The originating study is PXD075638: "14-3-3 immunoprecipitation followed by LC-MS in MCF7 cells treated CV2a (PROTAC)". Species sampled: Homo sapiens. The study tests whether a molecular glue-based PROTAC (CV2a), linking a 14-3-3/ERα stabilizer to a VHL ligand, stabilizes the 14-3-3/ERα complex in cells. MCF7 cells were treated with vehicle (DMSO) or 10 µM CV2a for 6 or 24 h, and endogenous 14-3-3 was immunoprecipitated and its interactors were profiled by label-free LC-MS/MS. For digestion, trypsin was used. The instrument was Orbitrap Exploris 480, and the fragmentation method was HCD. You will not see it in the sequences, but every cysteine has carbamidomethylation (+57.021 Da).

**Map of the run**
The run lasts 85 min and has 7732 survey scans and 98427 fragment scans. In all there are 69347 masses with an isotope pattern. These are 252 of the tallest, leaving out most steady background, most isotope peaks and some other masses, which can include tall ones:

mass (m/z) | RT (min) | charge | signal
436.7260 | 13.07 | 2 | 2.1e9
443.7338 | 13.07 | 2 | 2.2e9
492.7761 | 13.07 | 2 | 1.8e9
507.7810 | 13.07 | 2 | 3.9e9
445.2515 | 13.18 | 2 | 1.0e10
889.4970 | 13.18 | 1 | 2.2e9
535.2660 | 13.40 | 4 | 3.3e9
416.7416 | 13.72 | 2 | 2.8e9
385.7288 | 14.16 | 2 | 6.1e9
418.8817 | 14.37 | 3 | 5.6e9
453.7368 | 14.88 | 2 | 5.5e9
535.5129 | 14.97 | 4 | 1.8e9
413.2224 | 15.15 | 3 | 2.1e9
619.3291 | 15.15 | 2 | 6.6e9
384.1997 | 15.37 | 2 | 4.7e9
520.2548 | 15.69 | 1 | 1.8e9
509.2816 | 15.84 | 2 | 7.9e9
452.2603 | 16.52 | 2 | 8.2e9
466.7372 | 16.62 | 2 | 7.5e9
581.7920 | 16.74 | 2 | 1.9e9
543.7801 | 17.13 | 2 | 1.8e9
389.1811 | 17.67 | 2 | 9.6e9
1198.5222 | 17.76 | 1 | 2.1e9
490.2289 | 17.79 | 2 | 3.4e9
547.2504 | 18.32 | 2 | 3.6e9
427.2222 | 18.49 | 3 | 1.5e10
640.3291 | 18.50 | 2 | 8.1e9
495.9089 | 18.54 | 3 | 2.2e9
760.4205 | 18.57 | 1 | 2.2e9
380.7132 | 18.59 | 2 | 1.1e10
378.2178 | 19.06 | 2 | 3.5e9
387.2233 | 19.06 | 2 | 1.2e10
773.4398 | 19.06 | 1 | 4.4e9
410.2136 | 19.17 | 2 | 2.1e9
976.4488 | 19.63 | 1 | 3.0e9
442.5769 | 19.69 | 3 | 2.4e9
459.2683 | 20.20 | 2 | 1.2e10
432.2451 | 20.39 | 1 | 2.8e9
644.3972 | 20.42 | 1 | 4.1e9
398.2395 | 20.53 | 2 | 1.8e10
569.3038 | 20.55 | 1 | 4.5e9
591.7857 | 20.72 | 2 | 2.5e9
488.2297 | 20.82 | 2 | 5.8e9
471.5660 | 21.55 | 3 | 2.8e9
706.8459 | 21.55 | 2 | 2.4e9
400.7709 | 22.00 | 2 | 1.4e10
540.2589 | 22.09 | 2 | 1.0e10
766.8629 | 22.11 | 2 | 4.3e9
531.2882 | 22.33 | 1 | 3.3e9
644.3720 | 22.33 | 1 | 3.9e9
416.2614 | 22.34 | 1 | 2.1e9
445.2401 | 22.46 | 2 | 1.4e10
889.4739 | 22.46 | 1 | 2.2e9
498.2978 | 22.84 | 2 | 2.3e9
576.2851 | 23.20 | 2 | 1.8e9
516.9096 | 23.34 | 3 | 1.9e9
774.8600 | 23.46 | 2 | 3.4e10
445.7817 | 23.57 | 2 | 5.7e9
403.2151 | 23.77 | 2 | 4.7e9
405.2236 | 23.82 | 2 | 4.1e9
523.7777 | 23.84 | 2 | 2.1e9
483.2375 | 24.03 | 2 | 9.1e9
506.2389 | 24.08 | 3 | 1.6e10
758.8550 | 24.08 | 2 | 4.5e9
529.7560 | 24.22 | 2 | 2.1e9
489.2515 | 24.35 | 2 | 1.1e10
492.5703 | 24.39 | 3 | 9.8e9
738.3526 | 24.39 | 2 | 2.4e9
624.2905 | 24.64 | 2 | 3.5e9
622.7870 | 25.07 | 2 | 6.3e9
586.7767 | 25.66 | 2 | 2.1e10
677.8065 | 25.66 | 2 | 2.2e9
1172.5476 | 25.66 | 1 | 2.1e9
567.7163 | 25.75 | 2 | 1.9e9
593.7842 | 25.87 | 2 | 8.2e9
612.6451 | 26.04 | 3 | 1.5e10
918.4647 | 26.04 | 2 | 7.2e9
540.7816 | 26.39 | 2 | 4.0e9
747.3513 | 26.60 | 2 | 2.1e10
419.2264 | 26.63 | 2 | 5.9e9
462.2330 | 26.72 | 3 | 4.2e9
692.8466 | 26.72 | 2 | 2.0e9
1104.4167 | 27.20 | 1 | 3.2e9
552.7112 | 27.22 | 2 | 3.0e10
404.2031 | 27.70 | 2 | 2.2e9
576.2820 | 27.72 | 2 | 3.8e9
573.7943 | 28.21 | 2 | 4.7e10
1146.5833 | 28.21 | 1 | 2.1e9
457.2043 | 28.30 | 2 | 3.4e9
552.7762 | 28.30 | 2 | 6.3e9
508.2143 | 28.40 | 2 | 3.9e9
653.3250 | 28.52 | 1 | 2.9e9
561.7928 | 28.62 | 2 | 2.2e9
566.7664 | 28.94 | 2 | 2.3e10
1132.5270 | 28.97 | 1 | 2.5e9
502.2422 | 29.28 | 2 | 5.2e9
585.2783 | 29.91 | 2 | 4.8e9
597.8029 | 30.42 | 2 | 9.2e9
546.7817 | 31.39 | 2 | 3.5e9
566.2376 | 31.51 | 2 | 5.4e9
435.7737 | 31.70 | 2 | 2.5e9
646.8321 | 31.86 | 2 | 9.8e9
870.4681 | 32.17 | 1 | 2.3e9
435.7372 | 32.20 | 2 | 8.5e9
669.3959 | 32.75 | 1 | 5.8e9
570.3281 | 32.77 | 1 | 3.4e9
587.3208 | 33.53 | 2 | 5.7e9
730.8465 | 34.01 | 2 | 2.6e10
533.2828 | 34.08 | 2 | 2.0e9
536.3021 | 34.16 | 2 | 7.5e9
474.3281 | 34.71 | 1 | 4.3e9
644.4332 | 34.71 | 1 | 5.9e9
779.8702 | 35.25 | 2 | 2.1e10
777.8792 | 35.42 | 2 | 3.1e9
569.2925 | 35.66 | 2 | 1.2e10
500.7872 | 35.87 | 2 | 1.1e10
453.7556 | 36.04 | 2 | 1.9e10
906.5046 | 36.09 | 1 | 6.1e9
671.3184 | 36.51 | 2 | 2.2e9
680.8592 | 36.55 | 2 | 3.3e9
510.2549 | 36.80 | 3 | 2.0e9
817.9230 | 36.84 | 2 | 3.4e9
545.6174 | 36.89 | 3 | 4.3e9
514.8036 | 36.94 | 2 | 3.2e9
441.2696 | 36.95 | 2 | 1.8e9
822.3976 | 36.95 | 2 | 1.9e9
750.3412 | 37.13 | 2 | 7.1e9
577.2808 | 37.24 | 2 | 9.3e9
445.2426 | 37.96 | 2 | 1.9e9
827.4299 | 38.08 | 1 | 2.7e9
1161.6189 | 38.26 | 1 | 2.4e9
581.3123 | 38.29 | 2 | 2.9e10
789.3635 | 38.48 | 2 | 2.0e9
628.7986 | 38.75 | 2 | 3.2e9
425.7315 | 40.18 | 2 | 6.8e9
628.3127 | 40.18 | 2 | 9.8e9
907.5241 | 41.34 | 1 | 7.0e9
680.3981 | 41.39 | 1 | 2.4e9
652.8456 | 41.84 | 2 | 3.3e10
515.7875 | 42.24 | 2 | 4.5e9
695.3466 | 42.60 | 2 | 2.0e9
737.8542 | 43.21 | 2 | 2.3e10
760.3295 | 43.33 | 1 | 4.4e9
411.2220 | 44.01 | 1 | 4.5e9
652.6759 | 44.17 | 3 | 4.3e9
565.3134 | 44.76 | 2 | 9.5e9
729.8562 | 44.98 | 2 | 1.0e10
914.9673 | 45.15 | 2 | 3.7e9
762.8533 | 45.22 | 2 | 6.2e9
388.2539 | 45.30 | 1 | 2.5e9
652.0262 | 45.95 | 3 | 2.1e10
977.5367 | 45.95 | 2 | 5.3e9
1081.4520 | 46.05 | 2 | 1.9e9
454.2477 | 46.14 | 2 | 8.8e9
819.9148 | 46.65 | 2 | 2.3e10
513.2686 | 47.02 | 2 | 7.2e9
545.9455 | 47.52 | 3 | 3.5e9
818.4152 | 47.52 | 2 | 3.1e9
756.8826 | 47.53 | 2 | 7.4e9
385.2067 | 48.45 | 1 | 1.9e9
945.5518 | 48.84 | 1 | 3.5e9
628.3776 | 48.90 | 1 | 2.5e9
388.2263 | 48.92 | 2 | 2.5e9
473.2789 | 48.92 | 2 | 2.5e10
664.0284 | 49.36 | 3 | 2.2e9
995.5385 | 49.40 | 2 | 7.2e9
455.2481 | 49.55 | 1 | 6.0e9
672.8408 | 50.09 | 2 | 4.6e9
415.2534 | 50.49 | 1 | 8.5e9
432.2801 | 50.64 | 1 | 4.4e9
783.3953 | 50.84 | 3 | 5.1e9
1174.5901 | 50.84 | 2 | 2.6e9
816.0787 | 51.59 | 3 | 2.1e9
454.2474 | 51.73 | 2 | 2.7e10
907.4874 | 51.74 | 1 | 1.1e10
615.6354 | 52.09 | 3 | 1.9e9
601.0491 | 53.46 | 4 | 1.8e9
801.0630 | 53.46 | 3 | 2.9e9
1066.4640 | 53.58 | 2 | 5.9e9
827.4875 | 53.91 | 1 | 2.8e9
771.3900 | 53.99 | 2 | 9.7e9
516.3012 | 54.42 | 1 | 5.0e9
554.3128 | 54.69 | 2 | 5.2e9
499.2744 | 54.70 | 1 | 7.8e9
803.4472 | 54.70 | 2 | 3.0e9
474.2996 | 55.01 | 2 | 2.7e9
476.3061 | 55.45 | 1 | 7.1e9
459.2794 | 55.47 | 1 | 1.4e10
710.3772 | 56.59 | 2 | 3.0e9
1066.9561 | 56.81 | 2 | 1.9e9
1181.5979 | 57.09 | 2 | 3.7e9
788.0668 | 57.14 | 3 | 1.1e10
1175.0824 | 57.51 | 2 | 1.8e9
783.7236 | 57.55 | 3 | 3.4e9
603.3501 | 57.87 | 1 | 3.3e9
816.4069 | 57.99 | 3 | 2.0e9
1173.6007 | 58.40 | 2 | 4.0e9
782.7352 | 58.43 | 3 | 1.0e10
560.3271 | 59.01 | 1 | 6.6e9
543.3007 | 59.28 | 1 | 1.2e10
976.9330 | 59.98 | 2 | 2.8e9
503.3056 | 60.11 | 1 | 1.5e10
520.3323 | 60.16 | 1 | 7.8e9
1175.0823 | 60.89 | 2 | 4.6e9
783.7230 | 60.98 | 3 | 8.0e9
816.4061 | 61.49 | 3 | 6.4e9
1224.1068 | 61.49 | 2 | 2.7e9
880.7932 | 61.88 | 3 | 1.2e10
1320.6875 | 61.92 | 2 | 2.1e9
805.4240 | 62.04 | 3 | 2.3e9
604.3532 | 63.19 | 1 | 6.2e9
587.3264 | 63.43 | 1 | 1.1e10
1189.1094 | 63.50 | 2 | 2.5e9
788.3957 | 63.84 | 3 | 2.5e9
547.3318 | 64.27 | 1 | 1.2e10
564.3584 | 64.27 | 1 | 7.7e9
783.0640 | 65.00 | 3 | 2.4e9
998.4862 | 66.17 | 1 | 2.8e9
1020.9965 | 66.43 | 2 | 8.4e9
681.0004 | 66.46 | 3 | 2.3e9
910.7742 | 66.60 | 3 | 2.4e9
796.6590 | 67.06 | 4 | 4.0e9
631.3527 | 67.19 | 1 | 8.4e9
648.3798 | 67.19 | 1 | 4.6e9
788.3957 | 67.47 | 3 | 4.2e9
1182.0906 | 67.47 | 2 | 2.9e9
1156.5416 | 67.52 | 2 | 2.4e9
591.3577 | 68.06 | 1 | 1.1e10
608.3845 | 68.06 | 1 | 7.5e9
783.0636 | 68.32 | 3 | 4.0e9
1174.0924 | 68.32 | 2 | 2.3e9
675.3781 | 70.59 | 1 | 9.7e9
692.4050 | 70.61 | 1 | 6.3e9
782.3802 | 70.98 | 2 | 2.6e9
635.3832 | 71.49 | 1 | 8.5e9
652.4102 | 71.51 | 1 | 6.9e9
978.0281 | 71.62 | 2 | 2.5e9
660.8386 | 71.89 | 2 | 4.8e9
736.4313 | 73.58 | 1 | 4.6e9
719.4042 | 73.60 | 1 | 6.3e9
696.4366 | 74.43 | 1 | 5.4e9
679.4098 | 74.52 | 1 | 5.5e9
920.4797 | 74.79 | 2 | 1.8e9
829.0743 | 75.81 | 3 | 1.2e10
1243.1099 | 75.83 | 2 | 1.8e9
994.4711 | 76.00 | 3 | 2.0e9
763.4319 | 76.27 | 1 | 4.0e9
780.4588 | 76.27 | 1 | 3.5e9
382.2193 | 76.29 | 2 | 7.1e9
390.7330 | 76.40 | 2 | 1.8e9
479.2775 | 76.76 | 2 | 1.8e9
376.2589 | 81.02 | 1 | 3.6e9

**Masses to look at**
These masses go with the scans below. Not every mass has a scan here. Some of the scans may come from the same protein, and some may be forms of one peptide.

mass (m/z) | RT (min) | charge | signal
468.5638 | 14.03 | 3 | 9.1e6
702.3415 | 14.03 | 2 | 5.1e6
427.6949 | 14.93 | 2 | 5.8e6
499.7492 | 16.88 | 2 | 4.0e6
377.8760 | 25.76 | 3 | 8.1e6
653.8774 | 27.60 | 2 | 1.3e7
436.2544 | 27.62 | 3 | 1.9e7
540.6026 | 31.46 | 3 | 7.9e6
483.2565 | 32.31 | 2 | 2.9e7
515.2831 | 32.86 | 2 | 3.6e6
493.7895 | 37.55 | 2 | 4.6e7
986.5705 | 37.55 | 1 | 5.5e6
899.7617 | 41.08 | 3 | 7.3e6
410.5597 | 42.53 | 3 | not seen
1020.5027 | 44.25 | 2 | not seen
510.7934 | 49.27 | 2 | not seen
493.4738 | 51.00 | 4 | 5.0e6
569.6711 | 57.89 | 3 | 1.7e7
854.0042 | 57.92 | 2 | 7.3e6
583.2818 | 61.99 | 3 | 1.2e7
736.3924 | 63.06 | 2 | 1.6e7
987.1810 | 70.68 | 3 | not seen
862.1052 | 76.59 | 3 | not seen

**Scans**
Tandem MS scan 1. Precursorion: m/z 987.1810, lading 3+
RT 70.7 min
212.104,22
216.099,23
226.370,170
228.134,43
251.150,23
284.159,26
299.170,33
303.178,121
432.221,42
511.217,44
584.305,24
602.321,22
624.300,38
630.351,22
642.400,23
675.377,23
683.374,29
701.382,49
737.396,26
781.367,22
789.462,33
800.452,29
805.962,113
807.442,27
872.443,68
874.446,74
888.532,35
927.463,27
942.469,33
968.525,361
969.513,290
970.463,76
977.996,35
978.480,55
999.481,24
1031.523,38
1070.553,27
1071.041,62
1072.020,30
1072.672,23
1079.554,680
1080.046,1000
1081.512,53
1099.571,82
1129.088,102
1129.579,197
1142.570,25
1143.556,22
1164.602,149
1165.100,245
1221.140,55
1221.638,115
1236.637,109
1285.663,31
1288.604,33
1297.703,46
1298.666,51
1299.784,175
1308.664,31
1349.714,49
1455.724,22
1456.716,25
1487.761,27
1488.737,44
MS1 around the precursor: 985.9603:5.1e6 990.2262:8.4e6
Leading candidate: VTTSQLAVPPTTCTVLLLAESEGERER via the M+2 peak
Assignment confidence: toss-up, 60%
Peak labels:
284.159: b3-H2O
630.351: b6
683.374: b7-H2O
701.382: b7
800.452: b8
872.443: y15-H2O 2+
1070.553: y19-H2O 2+
1071.041: y19-NH3 2+
1079.554: y19 2+
1080.046: y19 2+ isotope
1129.088: y20 2+
1164.602: y21 2+
1165.100: y21 2+ isotope
1221.140: y22 2+
1221.638: y22 2+ isotope

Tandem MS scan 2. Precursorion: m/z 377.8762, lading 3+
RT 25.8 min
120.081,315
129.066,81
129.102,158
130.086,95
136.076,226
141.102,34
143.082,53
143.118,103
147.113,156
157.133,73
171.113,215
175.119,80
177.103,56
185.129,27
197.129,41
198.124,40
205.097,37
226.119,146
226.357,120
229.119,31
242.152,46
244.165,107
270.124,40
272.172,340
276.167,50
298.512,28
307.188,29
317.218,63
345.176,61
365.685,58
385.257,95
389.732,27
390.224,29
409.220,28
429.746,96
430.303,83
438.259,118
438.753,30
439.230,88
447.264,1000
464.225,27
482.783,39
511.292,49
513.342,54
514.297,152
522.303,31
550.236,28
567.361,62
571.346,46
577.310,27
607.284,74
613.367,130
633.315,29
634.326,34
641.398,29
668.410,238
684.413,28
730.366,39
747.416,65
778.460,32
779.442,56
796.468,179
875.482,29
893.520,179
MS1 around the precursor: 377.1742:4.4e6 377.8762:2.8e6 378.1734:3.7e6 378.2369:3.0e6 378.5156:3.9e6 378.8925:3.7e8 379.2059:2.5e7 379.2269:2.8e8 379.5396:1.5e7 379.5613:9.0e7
Leading candidate: KQQLQMEVK
Assignment confidence: toss-up, 60%
Peak labels:
120.081: b2-H2O 2+
129.102: y1-H2O
130.086: y1-NH3
147.113: y1
634.326: y5
730.366: y6-NH3
747.416: y6
875.482: y7

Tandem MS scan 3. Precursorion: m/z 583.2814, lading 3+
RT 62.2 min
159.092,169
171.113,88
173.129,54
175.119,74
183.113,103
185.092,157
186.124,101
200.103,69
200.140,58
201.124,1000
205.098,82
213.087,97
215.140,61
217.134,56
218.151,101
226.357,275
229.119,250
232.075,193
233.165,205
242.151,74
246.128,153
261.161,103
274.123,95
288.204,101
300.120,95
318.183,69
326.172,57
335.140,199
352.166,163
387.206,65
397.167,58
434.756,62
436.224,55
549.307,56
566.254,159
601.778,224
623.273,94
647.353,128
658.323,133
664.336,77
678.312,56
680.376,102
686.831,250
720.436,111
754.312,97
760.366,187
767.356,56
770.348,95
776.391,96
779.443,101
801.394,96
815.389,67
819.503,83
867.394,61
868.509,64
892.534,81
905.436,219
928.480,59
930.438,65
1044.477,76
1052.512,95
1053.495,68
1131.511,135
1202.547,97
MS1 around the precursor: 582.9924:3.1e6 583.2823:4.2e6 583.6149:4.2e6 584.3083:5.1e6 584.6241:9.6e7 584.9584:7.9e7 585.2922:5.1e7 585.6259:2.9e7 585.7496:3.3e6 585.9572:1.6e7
Leading candidate: DLFGLASNEHDLSMAK
Assignment confidence: near certain, 99%
Peak labels:
200.140: y2-H2O
201.124: a2
218.151: y2
229.119: b2
242.151: int. GLA
318.183: int. LFG
436.224: y4
549.307: y5
566.254: y10 2+
601.778: y11 2+
658.323: y12 2+
664.336: y6
678.312: y13-NH3 2+
686.831: y13 2+
760.366: y14 2+
801.394: y7
930.438: y8
1044.477: y9
1131.511: y10
1202.547: y11

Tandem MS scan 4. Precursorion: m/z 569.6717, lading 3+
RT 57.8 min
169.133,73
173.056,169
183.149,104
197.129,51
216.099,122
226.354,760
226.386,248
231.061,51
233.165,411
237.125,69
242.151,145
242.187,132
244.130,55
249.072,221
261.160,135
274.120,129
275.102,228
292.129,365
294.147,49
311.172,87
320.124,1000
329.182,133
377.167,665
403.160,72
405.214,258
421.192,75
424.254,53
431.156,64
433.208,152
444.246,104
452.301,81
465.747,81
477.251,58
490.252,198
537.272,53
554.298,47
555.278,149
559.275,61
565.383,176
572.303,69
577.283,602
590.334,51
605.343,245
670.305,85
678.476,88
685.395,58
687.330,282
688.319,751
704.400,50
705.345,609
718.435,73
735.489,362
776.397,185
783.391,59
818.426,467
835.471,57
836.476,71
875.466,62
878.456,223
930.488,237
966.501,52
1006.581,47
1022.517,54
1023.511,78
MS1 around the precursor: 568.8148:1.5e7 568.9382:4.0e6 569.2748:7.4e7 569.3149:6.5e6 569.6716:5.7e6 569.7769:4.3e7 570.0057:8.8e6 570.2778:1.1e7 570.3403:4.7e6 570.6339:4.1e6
Leading candidate: RPVVILGPVADIAMQK
Assignment confidence: very likely, 90%
Peak labels:
452.301: b4
477.251: y4
565.383: b5
590.334: y5
735.489: b7
776.397: y7
875.466: y8

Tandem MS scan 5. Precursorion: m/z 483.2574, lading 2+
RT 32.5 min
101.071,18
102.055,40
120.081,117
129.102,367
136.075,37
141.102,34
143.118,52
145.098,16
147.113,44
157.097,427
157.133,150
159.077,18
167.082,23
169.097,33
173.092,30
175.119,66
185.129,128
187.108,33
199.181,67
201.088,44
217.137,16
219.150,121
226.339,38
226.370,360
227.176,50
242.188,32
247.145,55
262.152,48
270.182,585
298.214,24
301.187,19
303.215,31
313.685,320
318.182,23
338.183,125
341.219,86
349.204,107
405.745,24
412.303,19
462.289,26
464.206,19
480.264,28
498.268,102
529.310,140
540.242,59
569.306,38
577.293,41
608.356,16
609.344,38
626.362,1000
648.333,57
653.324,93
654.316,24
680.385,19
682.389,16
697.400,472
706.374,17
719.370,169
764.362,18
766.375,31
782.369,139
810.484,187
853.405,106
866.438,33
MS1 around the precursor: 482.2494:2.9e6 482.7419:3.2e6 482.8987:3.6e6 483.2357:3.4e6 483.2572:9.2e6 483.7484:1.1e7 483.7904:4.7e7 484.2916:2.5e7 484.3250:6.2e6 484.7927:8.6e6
Leading candidate: VFAALSDSR
Assignment confidence: very likely, 90%
Peak labels:
120.081: imm. F
175.119: y1
219.150: a2
247.145: b2
262.152: y2
318.182: b3
464.206: y4
577.293: y5
648.333: y6
719.370: y7
866.438: y8

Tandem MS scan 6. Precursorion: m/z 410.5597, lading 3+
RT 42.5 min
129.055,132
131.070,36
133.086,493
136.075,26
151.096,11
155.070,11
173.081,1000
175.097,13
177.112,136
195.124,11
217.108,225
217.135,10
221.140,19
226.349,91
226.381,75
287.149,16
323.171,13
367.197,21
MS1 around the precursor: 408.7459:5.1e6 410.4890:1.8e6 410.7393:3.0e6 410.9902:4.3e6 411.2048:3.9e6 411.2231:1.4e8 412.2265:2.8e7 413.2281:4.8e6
Leading candidate: none found

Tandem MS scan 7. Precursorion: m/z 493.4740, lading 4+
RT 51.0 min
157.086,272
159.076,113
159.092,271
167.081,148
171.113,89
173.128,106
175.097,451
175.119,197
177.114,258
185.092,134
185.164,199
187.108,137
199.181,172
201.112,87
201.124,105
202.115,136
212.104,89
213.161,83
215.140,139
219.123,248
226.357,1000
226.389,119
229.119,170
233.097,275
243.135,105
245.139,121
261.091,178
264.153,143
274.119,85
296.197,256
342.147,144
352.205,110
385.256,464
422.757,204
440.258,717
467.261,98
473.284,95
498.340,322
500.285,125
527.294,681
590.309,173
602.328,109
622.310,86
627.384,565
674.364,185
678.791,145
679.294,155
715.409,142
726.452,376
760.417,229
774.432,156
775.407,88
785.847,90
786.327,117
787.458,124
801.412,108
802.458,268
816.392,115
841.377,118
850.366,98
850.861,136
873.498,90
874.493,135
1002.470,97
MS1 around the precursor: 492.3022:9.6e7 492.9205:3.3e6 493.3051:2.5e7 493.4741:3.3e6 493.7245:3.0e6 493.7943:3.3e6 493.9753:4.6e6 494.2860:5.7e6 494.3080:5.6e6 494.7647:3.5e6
Leading candidate: TGIEDVCGHWGHNFWR
Assignment confidence: very likely, 90%
Peak labels:
159.076: b2
159.092: imm. W
175.119: y1
622.310: y4
678.791: y10 2+
679.294: y10 2+ isotope
785.847: y12 2+
816.392: y6
850.366: y13 2+
850.861: y13 2+ isotope
1002.470: y7

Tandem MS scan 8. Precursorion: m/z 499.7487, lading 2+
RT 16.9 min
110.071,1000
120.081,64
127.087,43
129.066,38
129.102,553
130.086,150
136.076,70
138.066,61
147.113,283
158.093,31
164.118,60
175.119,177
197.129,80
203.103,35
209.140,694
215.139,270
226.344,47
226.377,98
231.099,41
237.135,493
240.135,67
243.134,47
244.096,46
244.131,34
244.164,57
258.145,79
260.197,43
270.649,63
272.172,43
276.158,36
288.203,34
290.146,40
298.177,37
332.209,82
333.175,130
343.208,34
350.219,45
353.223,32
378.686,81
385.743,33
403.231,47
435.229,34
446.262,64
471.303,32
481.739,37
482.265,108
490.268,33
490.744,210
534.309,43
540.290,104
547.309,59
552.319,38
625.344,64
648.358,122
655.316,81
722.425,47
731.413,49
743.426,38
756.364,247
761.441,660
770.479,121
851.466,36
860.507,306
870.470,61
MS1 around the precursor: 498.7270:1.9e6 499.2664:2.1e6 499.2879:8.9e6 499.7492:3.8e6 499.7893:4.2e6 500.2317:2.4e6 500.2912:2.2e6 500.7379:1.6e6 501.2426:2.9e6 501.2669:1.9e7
Leading candidate: EITDHLDR
Assignment confidence: near certain, 99%
Peak labels:
110.071: imm. H
158.093: y1-NH3
175.119: y1
215.139: a2
243.134: b2
270.649: y4 2+
290.146: y2
378.686: y6 2+
403.231: y3
435.229: y7 2+
490.744: parent-H2O 2+
540.290: y4
655.316: y5
756.364: y6

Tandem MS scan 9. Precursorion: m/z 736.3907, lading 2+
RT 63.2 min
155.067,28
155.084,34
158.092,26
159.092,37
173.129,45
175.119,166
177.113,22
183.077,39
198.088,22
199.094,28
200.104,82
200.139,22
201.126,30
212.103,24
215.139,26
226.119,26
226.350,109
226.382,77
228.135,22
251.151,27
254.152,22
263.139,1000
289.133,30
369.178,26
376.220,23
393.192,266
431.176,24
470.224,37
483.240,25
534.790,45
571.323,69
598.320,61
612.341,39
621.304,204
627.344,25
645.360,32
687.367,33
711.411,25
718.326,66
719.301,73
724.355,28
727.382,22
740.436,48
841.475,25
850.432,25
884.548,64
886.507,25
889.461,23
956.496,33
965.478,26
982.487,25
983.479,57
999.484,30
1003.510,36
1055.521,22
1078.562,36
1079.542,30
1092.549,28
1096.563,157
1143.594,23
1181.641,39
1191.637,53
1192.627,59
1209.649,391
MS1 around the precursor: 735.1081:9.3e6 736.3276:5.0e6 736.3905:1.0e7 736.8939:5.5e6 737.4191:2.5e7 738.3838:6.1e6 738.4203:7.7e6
Leading candidate: GPVDTKPSNSLIPF
Assignment confidence: near certain, 99%
Peak labels:
155.084: b2
173.129: int. SL-CO
201.126: int. SL
254.152: b3
263.139: y2
369.178: b4
376.220: y3
470.224: b5
483.240: b10-H2O 2+
598.320: b6
727.382: parent-H2O 2+
965.478: b10-H2O
983.479: b10
1078.562: b11-H2O
1079.542: b11-NH3
1096.563: b11
1191.637: b12-H2O
1192.627: b12-NH3
1209.649: b12

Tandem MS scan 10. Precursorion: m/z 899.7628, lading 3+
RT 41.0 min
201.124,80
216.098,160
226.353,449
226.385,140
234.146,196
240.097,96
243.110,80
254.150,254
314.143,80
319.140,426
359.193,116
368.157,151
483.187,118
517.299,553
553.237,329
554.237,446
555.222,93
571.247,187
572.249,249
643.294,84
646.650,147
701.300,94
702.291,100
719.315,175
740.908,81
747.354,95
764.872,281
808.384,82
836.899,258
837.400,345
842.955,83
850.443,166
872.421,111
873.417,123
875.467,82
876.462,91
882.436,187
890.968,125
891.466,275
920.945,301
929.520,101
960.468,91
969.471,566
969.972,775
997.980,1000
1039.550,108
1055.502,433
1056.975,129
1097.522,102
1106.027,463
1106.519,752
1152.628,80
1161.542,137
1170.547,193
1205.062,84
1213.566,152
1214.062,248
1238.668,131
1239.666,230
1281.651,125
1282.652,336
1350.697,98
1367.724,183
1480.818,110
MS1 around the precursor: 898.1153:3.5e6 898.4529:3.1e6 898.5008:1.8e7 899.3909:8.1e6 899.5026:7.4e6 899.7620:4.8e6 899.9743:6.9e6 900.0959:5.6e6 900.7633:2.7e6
Leading candidate: ASLSQTDGPPAGSPGQDSDLRQELDR
Assignment confidence: very likely, 90%
Peak labels:
216.098: int. AGS
254.150: b3-H2O
359.193: b4
764.872: y13 2+
808.384: y14 2+
836.899: y15 2+
837.400: y15 2+ isotope
872.421: y16 2+
920.945: y17 2+
929.520: y7
960.468: y18-H2O 2+
969.471: y18 2+
969.972: y18 2+ isotope
997.980: y19 2+
1055.502: y20 2+
1106.027: y21 2+
1161.542: y22-NH3 2+
1205.062: y23-NH3 2+
1213.566: y23 2+
1214.062: y23 2+ isotope

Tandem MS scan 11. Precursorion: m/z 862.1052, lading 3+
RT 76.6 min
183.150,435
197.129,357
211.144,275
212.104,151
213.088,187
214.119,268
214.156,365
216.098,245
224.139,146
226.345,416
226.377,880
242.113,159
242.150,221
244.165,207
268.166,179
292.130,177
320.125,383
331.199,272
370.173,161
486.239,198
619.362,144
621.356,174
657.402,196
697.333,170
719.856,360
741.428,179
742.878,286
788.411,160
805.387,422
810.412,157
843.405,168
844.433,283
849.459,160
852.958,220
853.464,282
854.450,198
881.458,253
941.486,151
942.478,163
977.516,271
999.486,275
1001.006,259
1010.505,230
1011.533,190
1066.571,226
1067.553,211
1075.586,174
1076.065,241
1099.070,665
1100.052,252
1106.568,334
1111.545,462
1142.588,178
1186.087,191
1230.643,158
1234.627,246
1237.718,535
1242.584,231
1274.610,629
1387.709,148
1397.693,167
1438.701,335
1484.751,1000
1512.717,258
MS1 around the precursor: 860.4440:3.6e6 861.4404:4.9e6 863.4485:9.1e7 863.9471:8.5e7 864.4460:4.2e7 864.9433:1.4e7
Leading candidate: AAASSPVTTLTQTMHDLAGLGSETPK
Assignment confidence: very likely, 90%
Peak labels:
214.119: b3
242.150: int. LAG
244.165: y2
370.173: b5-H2O
719.856: y14-H2O 2+
788.411: y8
843.405: y16 2+
881.458: b10-H2O
941.486: y18-H2O 2+
1001.006: y19 2+
1099.070: y21 2+
1111.545: b12-NH3
1142.588: y22 2+
1186.087: y23 2+
1438.701: y14-H2O

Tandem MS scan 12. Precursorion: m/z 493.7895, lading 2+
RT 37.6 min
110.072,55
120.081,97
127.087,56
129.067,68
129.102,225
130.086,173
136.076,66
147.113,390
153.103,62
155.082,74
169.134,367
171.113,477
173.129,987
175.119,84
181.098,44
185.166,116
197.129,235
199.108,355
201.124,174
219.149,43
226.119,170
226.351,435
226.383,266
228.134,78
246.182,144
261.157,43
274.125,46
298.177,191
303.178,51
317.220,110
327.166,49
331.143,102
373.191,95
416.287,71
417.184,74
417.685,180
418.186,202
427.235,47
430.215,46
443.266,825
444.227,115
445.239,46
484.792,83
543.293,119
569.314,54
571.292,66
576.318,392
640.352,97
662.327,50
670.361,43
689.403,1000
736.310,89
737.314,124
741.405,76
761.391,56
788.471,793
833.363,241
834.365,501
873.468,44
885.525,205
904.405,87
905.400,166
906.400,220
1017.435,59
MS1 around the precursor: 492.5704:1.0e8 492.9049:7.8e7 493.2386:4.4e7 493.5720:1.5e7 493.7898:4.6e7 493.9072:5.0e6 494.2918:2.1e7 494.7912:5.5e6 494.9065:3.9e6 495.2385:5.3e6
Leading candidate: TPVLCVAVK
Assignment confidence: near certain, 99%
Peak labels:
129.102: y1-H2O
130.086: y1-NH3
147.113: y1
169.134: int. PV-CO
171.113: a2
181.098: b2-H2O
197.129: int. PV
199.108: b2
246.182: y2
274.125: int. LC
298.177: b3
317.220: y3
331.143: int. CVA
373.191: int. VLC
416.287: y4
430.215: int. CVAV
443.266: y8 2+
444.227: int. LCVA
543.293: a5
569.314: int. PVLCV
571.292: b5
576.318: y5
640.352: int. PVLCVA
670.361: b6
689.403: y6
741.405: b7
788.471: y7
885.525: y8

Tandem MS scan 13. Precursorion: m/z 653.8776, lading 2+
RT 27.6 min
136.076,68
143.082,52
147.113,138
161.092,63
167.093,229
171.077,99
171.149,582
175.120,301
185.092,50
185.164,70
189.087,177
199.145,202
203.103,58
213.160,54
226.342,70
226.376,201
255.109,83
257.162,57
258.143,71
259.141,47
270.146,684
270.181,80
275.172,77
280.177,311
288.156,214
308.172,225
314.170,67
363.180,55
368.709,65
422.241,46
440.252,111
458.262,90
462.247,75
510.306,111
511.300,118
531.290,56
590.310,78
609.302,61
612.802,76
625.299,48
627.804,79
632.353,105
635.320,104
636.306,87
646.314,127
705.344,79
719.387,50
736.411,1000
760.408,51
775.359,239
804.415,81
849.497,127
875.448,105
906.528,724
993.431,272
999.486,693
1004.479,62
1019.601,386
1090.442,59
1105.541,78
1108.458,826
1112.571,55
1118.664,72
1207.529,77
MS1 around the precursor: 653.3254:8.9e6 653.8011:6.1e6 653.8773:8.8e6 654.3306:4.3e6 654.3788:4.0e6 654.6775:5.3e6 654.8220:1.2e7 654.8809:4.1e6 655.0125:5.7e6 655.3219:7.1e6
Leading candidate: STVLGLPQHVQK
Assignment confidence: near certain, 99%
Peak labels:
147.113: y1
161.092: a2
171.077: b2-H2O
185.164: int. VL-CO
189.087: b2
213.160: int. VL
257.162: y2-H2O
258.143: y2-NH3
270.146: b3-H2O
270.181: int. VLG
275.172: y2
288.156: b3
363.180: int. PQH
368.709: y6 2+
440.252: b5-H2O
458.262: b5
462.247: int. PQHV
510.306: y9 2+
511.300: y4
719.387: y6-NH3
736.411: y6
849.497: y7
1019.601: y9
1118.664: y10
Further peaks fit a co-eluting peptide: VVDSMEDEVQR/2 at m/z 653.80, with y1 175.120, b2 199.145, b3 314.170, y4 531.290, y5 646.314, y6 775.359, y8 993.431, y9 1108.458, y10 1207.529

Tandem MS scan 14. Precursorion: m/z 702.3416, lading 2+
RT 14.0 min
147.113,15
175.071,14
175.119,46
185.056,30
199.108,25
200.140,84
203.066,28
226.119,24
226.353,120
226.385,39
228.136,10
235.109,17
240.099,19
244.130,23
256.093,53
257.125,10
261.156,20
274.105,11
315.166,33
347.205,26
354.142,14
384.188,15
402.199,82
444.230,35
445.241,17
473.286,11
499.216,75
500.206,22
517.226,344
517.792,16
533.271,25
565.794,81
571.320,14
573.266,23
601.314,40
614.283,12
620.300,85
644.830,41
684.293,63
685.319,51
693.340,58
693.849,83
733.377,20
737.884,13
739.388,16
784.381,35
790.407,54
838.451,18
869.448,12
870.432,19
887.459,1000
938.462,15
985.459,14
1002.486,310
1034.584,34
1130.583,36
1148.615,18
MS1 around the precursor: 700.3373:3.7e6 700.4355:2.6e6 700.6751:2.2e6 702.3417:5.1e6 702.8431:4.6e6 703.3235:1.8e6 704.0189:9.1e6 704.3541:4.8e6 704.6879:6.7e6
Leading candidate: DSAKDPGISGEATR
Assignment confidence: near certain, 99%
Peak labels:
175.071: a2
175.119: y1
185.056: b2-H2O
200.140: int. AK
203.066: b2
244.130: int. KD
256.093: b3-H2O
274.105: b3
315.166: int. AKD
347.205: y3
384.188: b4-H2O
402.199: b4
444.230: y9 2+
499.216: b5-H2O
517.226: b5
533.271: y5
565.794: y11 2+
601.314: y12 2+
614.283: b6
620.300: y6
644.830: y13 2+
693.340: parent-H2O 2+
784.381: b8
790.407: y8
869.448: y9-H2O
870.432: y9-NH3
887.459: y9
985.459: y10-NH3
1002.486: y10
1130.583: y11

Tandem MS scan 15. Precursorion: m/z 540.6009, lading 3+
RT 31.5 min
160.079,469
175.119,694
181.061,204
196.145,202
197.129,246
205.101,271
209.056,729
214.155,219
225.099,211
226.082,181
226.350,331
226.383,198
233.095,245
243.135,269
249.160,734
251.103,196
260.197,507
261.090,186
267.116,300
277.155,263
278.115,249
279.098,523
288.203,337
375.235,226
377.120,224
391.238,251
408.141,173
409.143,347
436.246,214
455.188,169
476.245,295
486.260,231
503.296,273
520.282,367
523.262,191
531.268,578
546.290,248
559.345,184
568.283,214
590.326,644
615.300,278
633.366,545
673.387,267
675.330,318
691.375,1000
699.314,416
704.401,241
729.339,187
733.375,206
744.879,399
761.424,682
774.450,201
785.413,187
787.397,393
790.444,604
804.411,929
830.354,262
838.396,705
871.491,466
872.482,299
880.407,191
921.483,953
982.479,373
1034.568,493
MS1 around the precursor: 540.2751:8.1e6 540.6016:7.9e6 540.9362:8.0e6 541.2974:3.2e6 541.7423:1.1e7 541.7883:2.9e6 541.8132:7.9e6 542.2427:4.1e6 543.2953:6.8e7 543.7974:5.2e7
Leading candidate: MTESHLMVTSQSLR
Assignment confidence: near certain, 99%
Peak labels:
175.119: y1
205.101: a2
233.095: b2
288.203: y2
375.235: y3
455.188: int. TESH
503.296: y4
590.326: y5
691.375: y6
699.314: b6
744.879: y13 2+
790.444: y7
830.354: b7
921.483: y8
1034.568: y9
Further peaks fit a co-eluting peptide: KVEEENQGALEMIK/3 at m/z 539.94, with y2 260.197, y3 391.238, b4 486.260, y4 520.282, b5 615.300, y5 633.366, y6 704.401, b6 729.339, y7 761.424

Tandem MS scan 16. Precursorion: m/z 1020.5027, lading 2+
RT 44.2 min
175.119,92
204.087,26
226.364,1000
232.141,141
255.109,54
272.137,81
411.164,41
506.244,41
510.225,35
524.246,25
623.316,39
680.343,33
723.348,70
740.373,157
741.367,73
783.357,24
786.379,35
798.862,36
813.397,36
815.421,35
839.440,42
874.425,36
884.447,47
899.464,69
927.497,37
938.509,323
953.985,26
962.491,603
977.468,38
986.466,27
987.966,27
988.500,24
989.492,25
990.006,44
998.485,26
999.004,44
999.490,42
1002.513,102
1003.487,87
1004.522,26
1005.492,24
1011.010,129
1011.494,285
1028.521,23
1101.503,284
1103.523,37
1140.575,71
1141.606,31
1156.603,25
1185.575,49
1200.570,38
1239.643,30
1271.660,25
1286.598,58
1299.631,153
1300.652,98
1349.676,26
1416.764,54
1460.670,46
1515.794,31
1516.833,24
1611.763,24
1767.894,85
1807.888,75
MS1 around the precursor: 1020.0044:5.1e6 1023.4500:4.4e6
Leading candidate: DRPGGSMVVSDVVPGGPAEGR via the M+1 peak
Assignment confidence: near certain, 99%
Peak labels:
175.119: y1
232.141: y2
255.109: b2-NH3
272.137: b2
723.348: y8-NH3
740.373: y8
783.357: b8-NH3
839.440: y9
884.447: y19 2+
938.509: y10
953.985: y20-NH3 2+
962.491: y20 2+
986.466: b10
1011.010: parent-H2O 2+
1011.494: parent-NH3 2+
1101.503: b11
1140.575: y12
1200.570: b12
1239.643: y13
1299.631: b13
1767.894: y19
1807.888: b19

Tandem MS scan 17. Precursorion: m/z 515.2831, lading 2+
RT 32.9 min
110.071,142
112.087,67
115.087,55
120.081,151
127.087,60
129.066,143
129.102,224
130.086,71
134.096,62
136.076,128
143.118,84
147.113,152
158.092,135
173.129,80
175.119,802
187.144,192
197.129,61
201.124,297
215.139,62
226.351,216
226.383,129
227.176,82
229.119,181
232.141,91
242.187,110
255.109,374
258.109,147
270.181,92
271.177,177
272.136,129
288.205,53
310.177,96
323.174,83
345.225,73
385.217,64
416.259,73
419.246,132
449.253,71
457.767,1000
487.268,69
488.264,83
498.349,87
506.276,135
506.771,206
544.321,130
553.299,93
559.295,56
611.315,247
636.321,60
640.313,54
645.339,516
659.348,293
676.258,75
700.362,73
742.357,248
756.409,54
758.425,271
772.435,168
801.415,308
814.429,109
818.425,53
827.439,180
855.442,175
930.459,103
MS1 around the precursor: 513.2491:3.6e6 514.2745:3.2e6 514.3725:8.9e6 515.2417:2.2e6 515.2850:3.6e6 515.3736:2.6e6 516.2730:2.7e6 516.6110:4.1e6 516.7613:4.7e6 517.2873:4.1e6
Leading candidate: DRLPEMLR
Assignment confidence: very likely, 90%
Peak labels:
112.087: imm. R-NH3
158.092: y1-NH3
175.119: y1
255.109: b2-NH3
271.177: y2-NH3
272.136: b2
288.205: y2
323.174: y5 2+
385.217: b3
419.246: y3
449.253: y7-NH3 2+
457.767: y7 2+
506.276: parent-H2O 2+
506.771: parent-NH3 2+
611.315: b5
645.339: y5
742.357: b6
758.425: y6
855.442: b7

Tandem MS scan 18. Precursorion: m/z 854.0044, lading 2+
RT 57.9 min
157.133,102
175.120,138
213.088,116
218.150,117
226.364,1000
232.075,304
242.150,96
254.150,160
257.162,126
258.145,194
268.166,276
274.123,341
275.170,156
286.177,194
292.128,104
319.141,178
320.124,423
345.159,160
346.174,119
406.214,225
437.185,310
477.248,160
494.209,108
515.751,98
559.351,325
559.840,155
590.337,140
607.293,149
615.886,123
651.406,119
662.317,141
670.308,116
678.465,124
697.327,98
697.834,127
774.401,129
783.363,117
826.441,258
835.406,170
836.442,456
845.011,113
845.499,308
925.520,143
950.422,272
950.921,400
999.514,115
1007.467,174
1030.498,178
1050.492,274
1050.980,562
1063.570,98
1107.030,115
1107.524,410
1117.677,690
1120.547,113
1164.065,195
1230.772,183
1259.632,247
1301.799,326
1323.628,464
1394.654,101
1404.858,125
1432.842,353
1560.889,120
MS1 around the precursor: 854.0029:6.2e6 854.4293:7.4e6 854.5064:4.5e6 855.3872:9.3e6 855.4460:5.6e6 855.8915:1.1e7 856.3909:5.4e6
Leading candidate: RPVVILGPVADIAMQK
Assignment confidence: very likely, 90%
Peak labels:
254.150: int. GPV
257.162: y2-H2O
258.145: y2-NH3
268.166: int. LGP
275.170: y2
406.214: y3
477.248: y4
559.351: b11 2+
590.337: y5
615.886: b12 2+
651.406: b13 2+
678.465: b6
845.011: parent-H2O 2+
845.499: parent-NH3 2+
1117.677: b11
1230.772: b12
1301.799: b13
1432.842: b14
1560.889: b15

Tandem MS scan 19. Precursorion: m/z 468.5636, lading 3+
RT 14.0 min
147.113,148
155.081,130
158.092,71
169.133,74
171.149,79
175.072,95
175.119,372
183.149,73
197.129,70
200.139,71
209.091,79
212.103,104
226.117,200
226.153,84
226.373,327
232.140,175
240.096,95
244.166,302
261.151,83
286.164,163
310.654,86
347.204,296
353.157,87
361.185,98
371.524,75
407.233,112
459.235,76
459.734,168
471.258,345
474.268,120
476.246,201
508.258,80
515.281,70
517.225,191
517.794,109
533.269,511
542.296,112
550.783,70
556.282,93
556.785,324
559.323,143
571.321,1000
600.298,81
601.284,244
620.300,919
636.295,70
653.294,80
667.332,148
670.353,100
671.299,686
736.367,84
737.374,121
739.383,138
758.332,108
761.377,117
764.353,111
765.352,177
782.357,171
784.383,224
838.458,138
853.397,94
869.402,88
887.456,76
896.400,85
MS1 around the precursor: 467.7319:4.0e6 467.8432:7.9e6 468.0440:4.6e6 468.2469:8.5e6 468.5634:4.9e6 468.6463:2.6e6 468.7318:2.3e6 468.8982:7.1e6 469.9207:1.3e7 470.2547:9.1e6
The same neutral mass as scan 14, in a different charge state and at about the same time. The peaks in common include that scan's b5, b8, y1, y3, y5, y6 and y9.
Leading candidate: DSAKDPGISGEATR
Assignment confidence: near certain, 99%
Peak labels:
158.092: y1-NH3
175.072: a2
175.119: y1
310.654: y6 2+
347.204: y3
476.246: y4
517.225: b5
533.269: y5
556.785: y11-H2O 2+
620.300: y6
653.294: b7-H2O
671.299: b7
784.383: b8
853.397: b9-H2O
887.456: y9

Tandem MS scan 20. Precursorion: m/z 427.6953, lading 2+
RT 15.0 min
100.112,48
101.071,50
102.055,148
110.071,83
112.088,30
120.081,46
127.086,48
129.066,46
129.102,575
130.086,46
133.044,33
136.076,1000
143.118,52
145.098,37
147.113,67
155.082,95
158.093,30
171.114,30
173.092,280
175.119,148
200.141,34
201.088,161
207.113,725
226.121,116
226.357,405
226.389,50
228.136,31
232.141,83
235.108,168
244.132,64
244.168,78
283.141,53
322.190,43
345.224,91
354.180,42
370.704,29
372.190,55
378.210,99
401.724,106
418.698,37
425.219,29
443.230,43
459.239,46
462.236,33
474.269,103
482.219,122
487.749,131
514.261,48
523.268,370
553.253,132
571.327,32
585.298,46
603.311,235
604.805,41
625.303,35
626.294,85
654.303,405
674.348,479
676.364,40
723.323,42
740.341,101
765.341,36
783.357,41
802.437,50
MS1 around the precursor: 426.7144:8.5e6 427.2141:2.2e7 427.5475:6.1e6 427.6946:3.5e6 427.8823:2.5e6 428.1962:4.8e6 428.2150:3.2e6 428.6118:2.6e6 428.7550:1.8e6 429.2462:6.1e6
Leading candidate: AETACFR
Assignment confidence: near certain, 99%
Peak labels:
102.055: imm. E
112.088: imm. R-NH3
120.081: imm. F
133.044: imm. C(cam)
158.093: y1-NH3
173.092: a2
175.119: y1
201.088: b2
322.190: y2
482.219: y3
553.253: y4
654.303: y5
765.341: y6-H2O
783.357: y6

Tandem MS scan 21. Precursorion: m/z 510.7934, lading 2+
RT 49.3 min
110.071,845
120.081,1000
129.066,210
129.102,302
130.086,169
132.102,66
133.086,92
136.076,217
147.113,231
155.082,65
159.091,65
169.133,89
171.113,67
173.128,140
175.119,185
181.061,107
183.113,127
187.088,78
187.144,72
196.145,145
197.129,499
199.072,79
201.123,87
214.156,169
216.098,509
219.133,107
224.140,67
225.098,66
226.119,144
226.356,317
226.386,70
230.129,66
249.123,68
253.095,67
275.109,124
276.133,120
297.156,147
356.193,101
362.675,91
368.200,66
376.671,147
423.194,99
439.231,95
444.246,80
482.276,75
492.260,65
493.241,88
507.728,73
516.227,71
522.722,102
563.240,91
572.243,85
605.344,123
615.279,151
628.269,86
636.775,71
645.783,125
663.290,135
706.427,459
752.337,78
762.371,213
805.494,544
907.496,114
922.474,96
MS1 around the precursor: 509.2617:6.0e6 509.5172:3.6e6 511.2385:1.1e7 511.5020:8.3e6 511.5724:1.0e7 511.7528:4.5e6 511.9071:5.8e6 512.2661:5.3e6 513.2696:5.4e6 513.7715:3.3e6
Leading candidate: SQVGTLLFR
Assignment confidence: very likely, 90%
Peak labels:
120.081: imm. F
175.119: y1
199.072: b2-NH3
216.098: b2
297.156: b3-H2O
706.427: y6
805.494: y7

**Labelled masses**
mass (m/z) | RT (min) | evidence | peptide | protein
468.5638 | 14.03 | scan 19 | DSAKDPGISGEATR | CDC42BPG
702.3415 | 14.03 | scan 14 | DSAKDPGISGEATR | CDC42BPG
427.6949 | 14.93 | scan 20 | AETACFR | CDC42BPG (or a close relative)
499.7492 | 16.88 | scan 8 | EITDHLDR | NOTCH3
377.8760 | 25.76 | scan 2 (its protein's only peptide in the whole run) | KQQLQMEVK (uncertain) | SKIL, if the peptide is right (rests on one peptide)
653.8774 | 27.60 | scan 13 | STVLGLPQHVQK | NHSL3
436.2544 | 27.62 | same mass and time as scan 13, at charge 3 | STVLGLPQHVQK | NHSL3
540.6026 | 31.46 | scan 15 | MTESHLMVTSQSLR | APPL2
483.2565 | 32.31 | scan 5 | VFAALSDSR | CDC42BPG
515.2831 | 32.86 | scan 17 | DRLPEMLR | CDC42BPG
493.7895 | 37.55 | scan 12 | TPVLCVAVK | CDC42BPG
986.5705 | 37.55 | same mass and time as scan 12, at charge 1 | TPVLCVAVK | CDC42BPG
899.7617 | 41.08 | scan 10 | ASLSQTDGPPAGSPGQDSDLRQELDR | CDC42BPG
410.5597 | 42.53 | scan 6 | unknown | -
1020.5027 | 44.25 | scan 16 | DRPGGSMVVSDVVPGGPAEGR via the M+1 peak | TJP3
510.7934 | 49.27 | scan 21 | SQVGTLLFR | CDC25B
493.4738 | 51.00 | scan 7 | TGIEDVCGHWGHNFWR | SLC9A2
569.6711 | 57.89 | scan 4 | RPVVILGPVADIAMQK | TJP3
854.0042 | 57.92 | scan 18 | RPVVILGPVADIAMQK | TJP3
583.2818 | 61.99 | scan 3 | DLFGLASNEHDLSMAK | APPL2
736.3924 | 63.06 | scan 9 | GPVDTKPSNSLIPF | CDC42BPG
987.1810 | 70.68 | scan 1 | VTTSQLAVPPTTCTVLLLAESEGERER via the M+2 peak (uncertain) | CDC42BPG, if the peptide is right
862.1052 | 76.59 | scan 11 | AAASSPVTTLTQTMHDLAGLGSETPK | CDC25B

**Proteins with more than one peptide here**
- Scans 3 and 15: 2 peptides of DCC-interacting protein 13-beta (APPL2, Q8NEU8). These scans cover residues 131-146 and 532-545 of its 664 residues.
- Scans 4, 16 and 18: 2 peptides of Tight junction protein ZO-3 (TJP3, O95049). These scans cover residues 31-51 and 619-634 of its 919 residues.
- Scans 5, 9, 10, 12, 14, 17, 19 and 20: 7 peptides of Serine/threonine-protein kinase MRCK gamma (CDC42BPG, Q6DT37). These scans cover residues 111-117, 458-465, 468-493, 802-815, 824-837, 969-977 and 1192-1200 of its 1551 residues. 1 of the peptides could also come from a close relative. Scan 1 may belong here too.
- Scans 11 and 21: 2 peptides of M-phase inducer phosphatase 2 (CDC25B, P30305). These scans cover residues 46-80 of its 580 residues.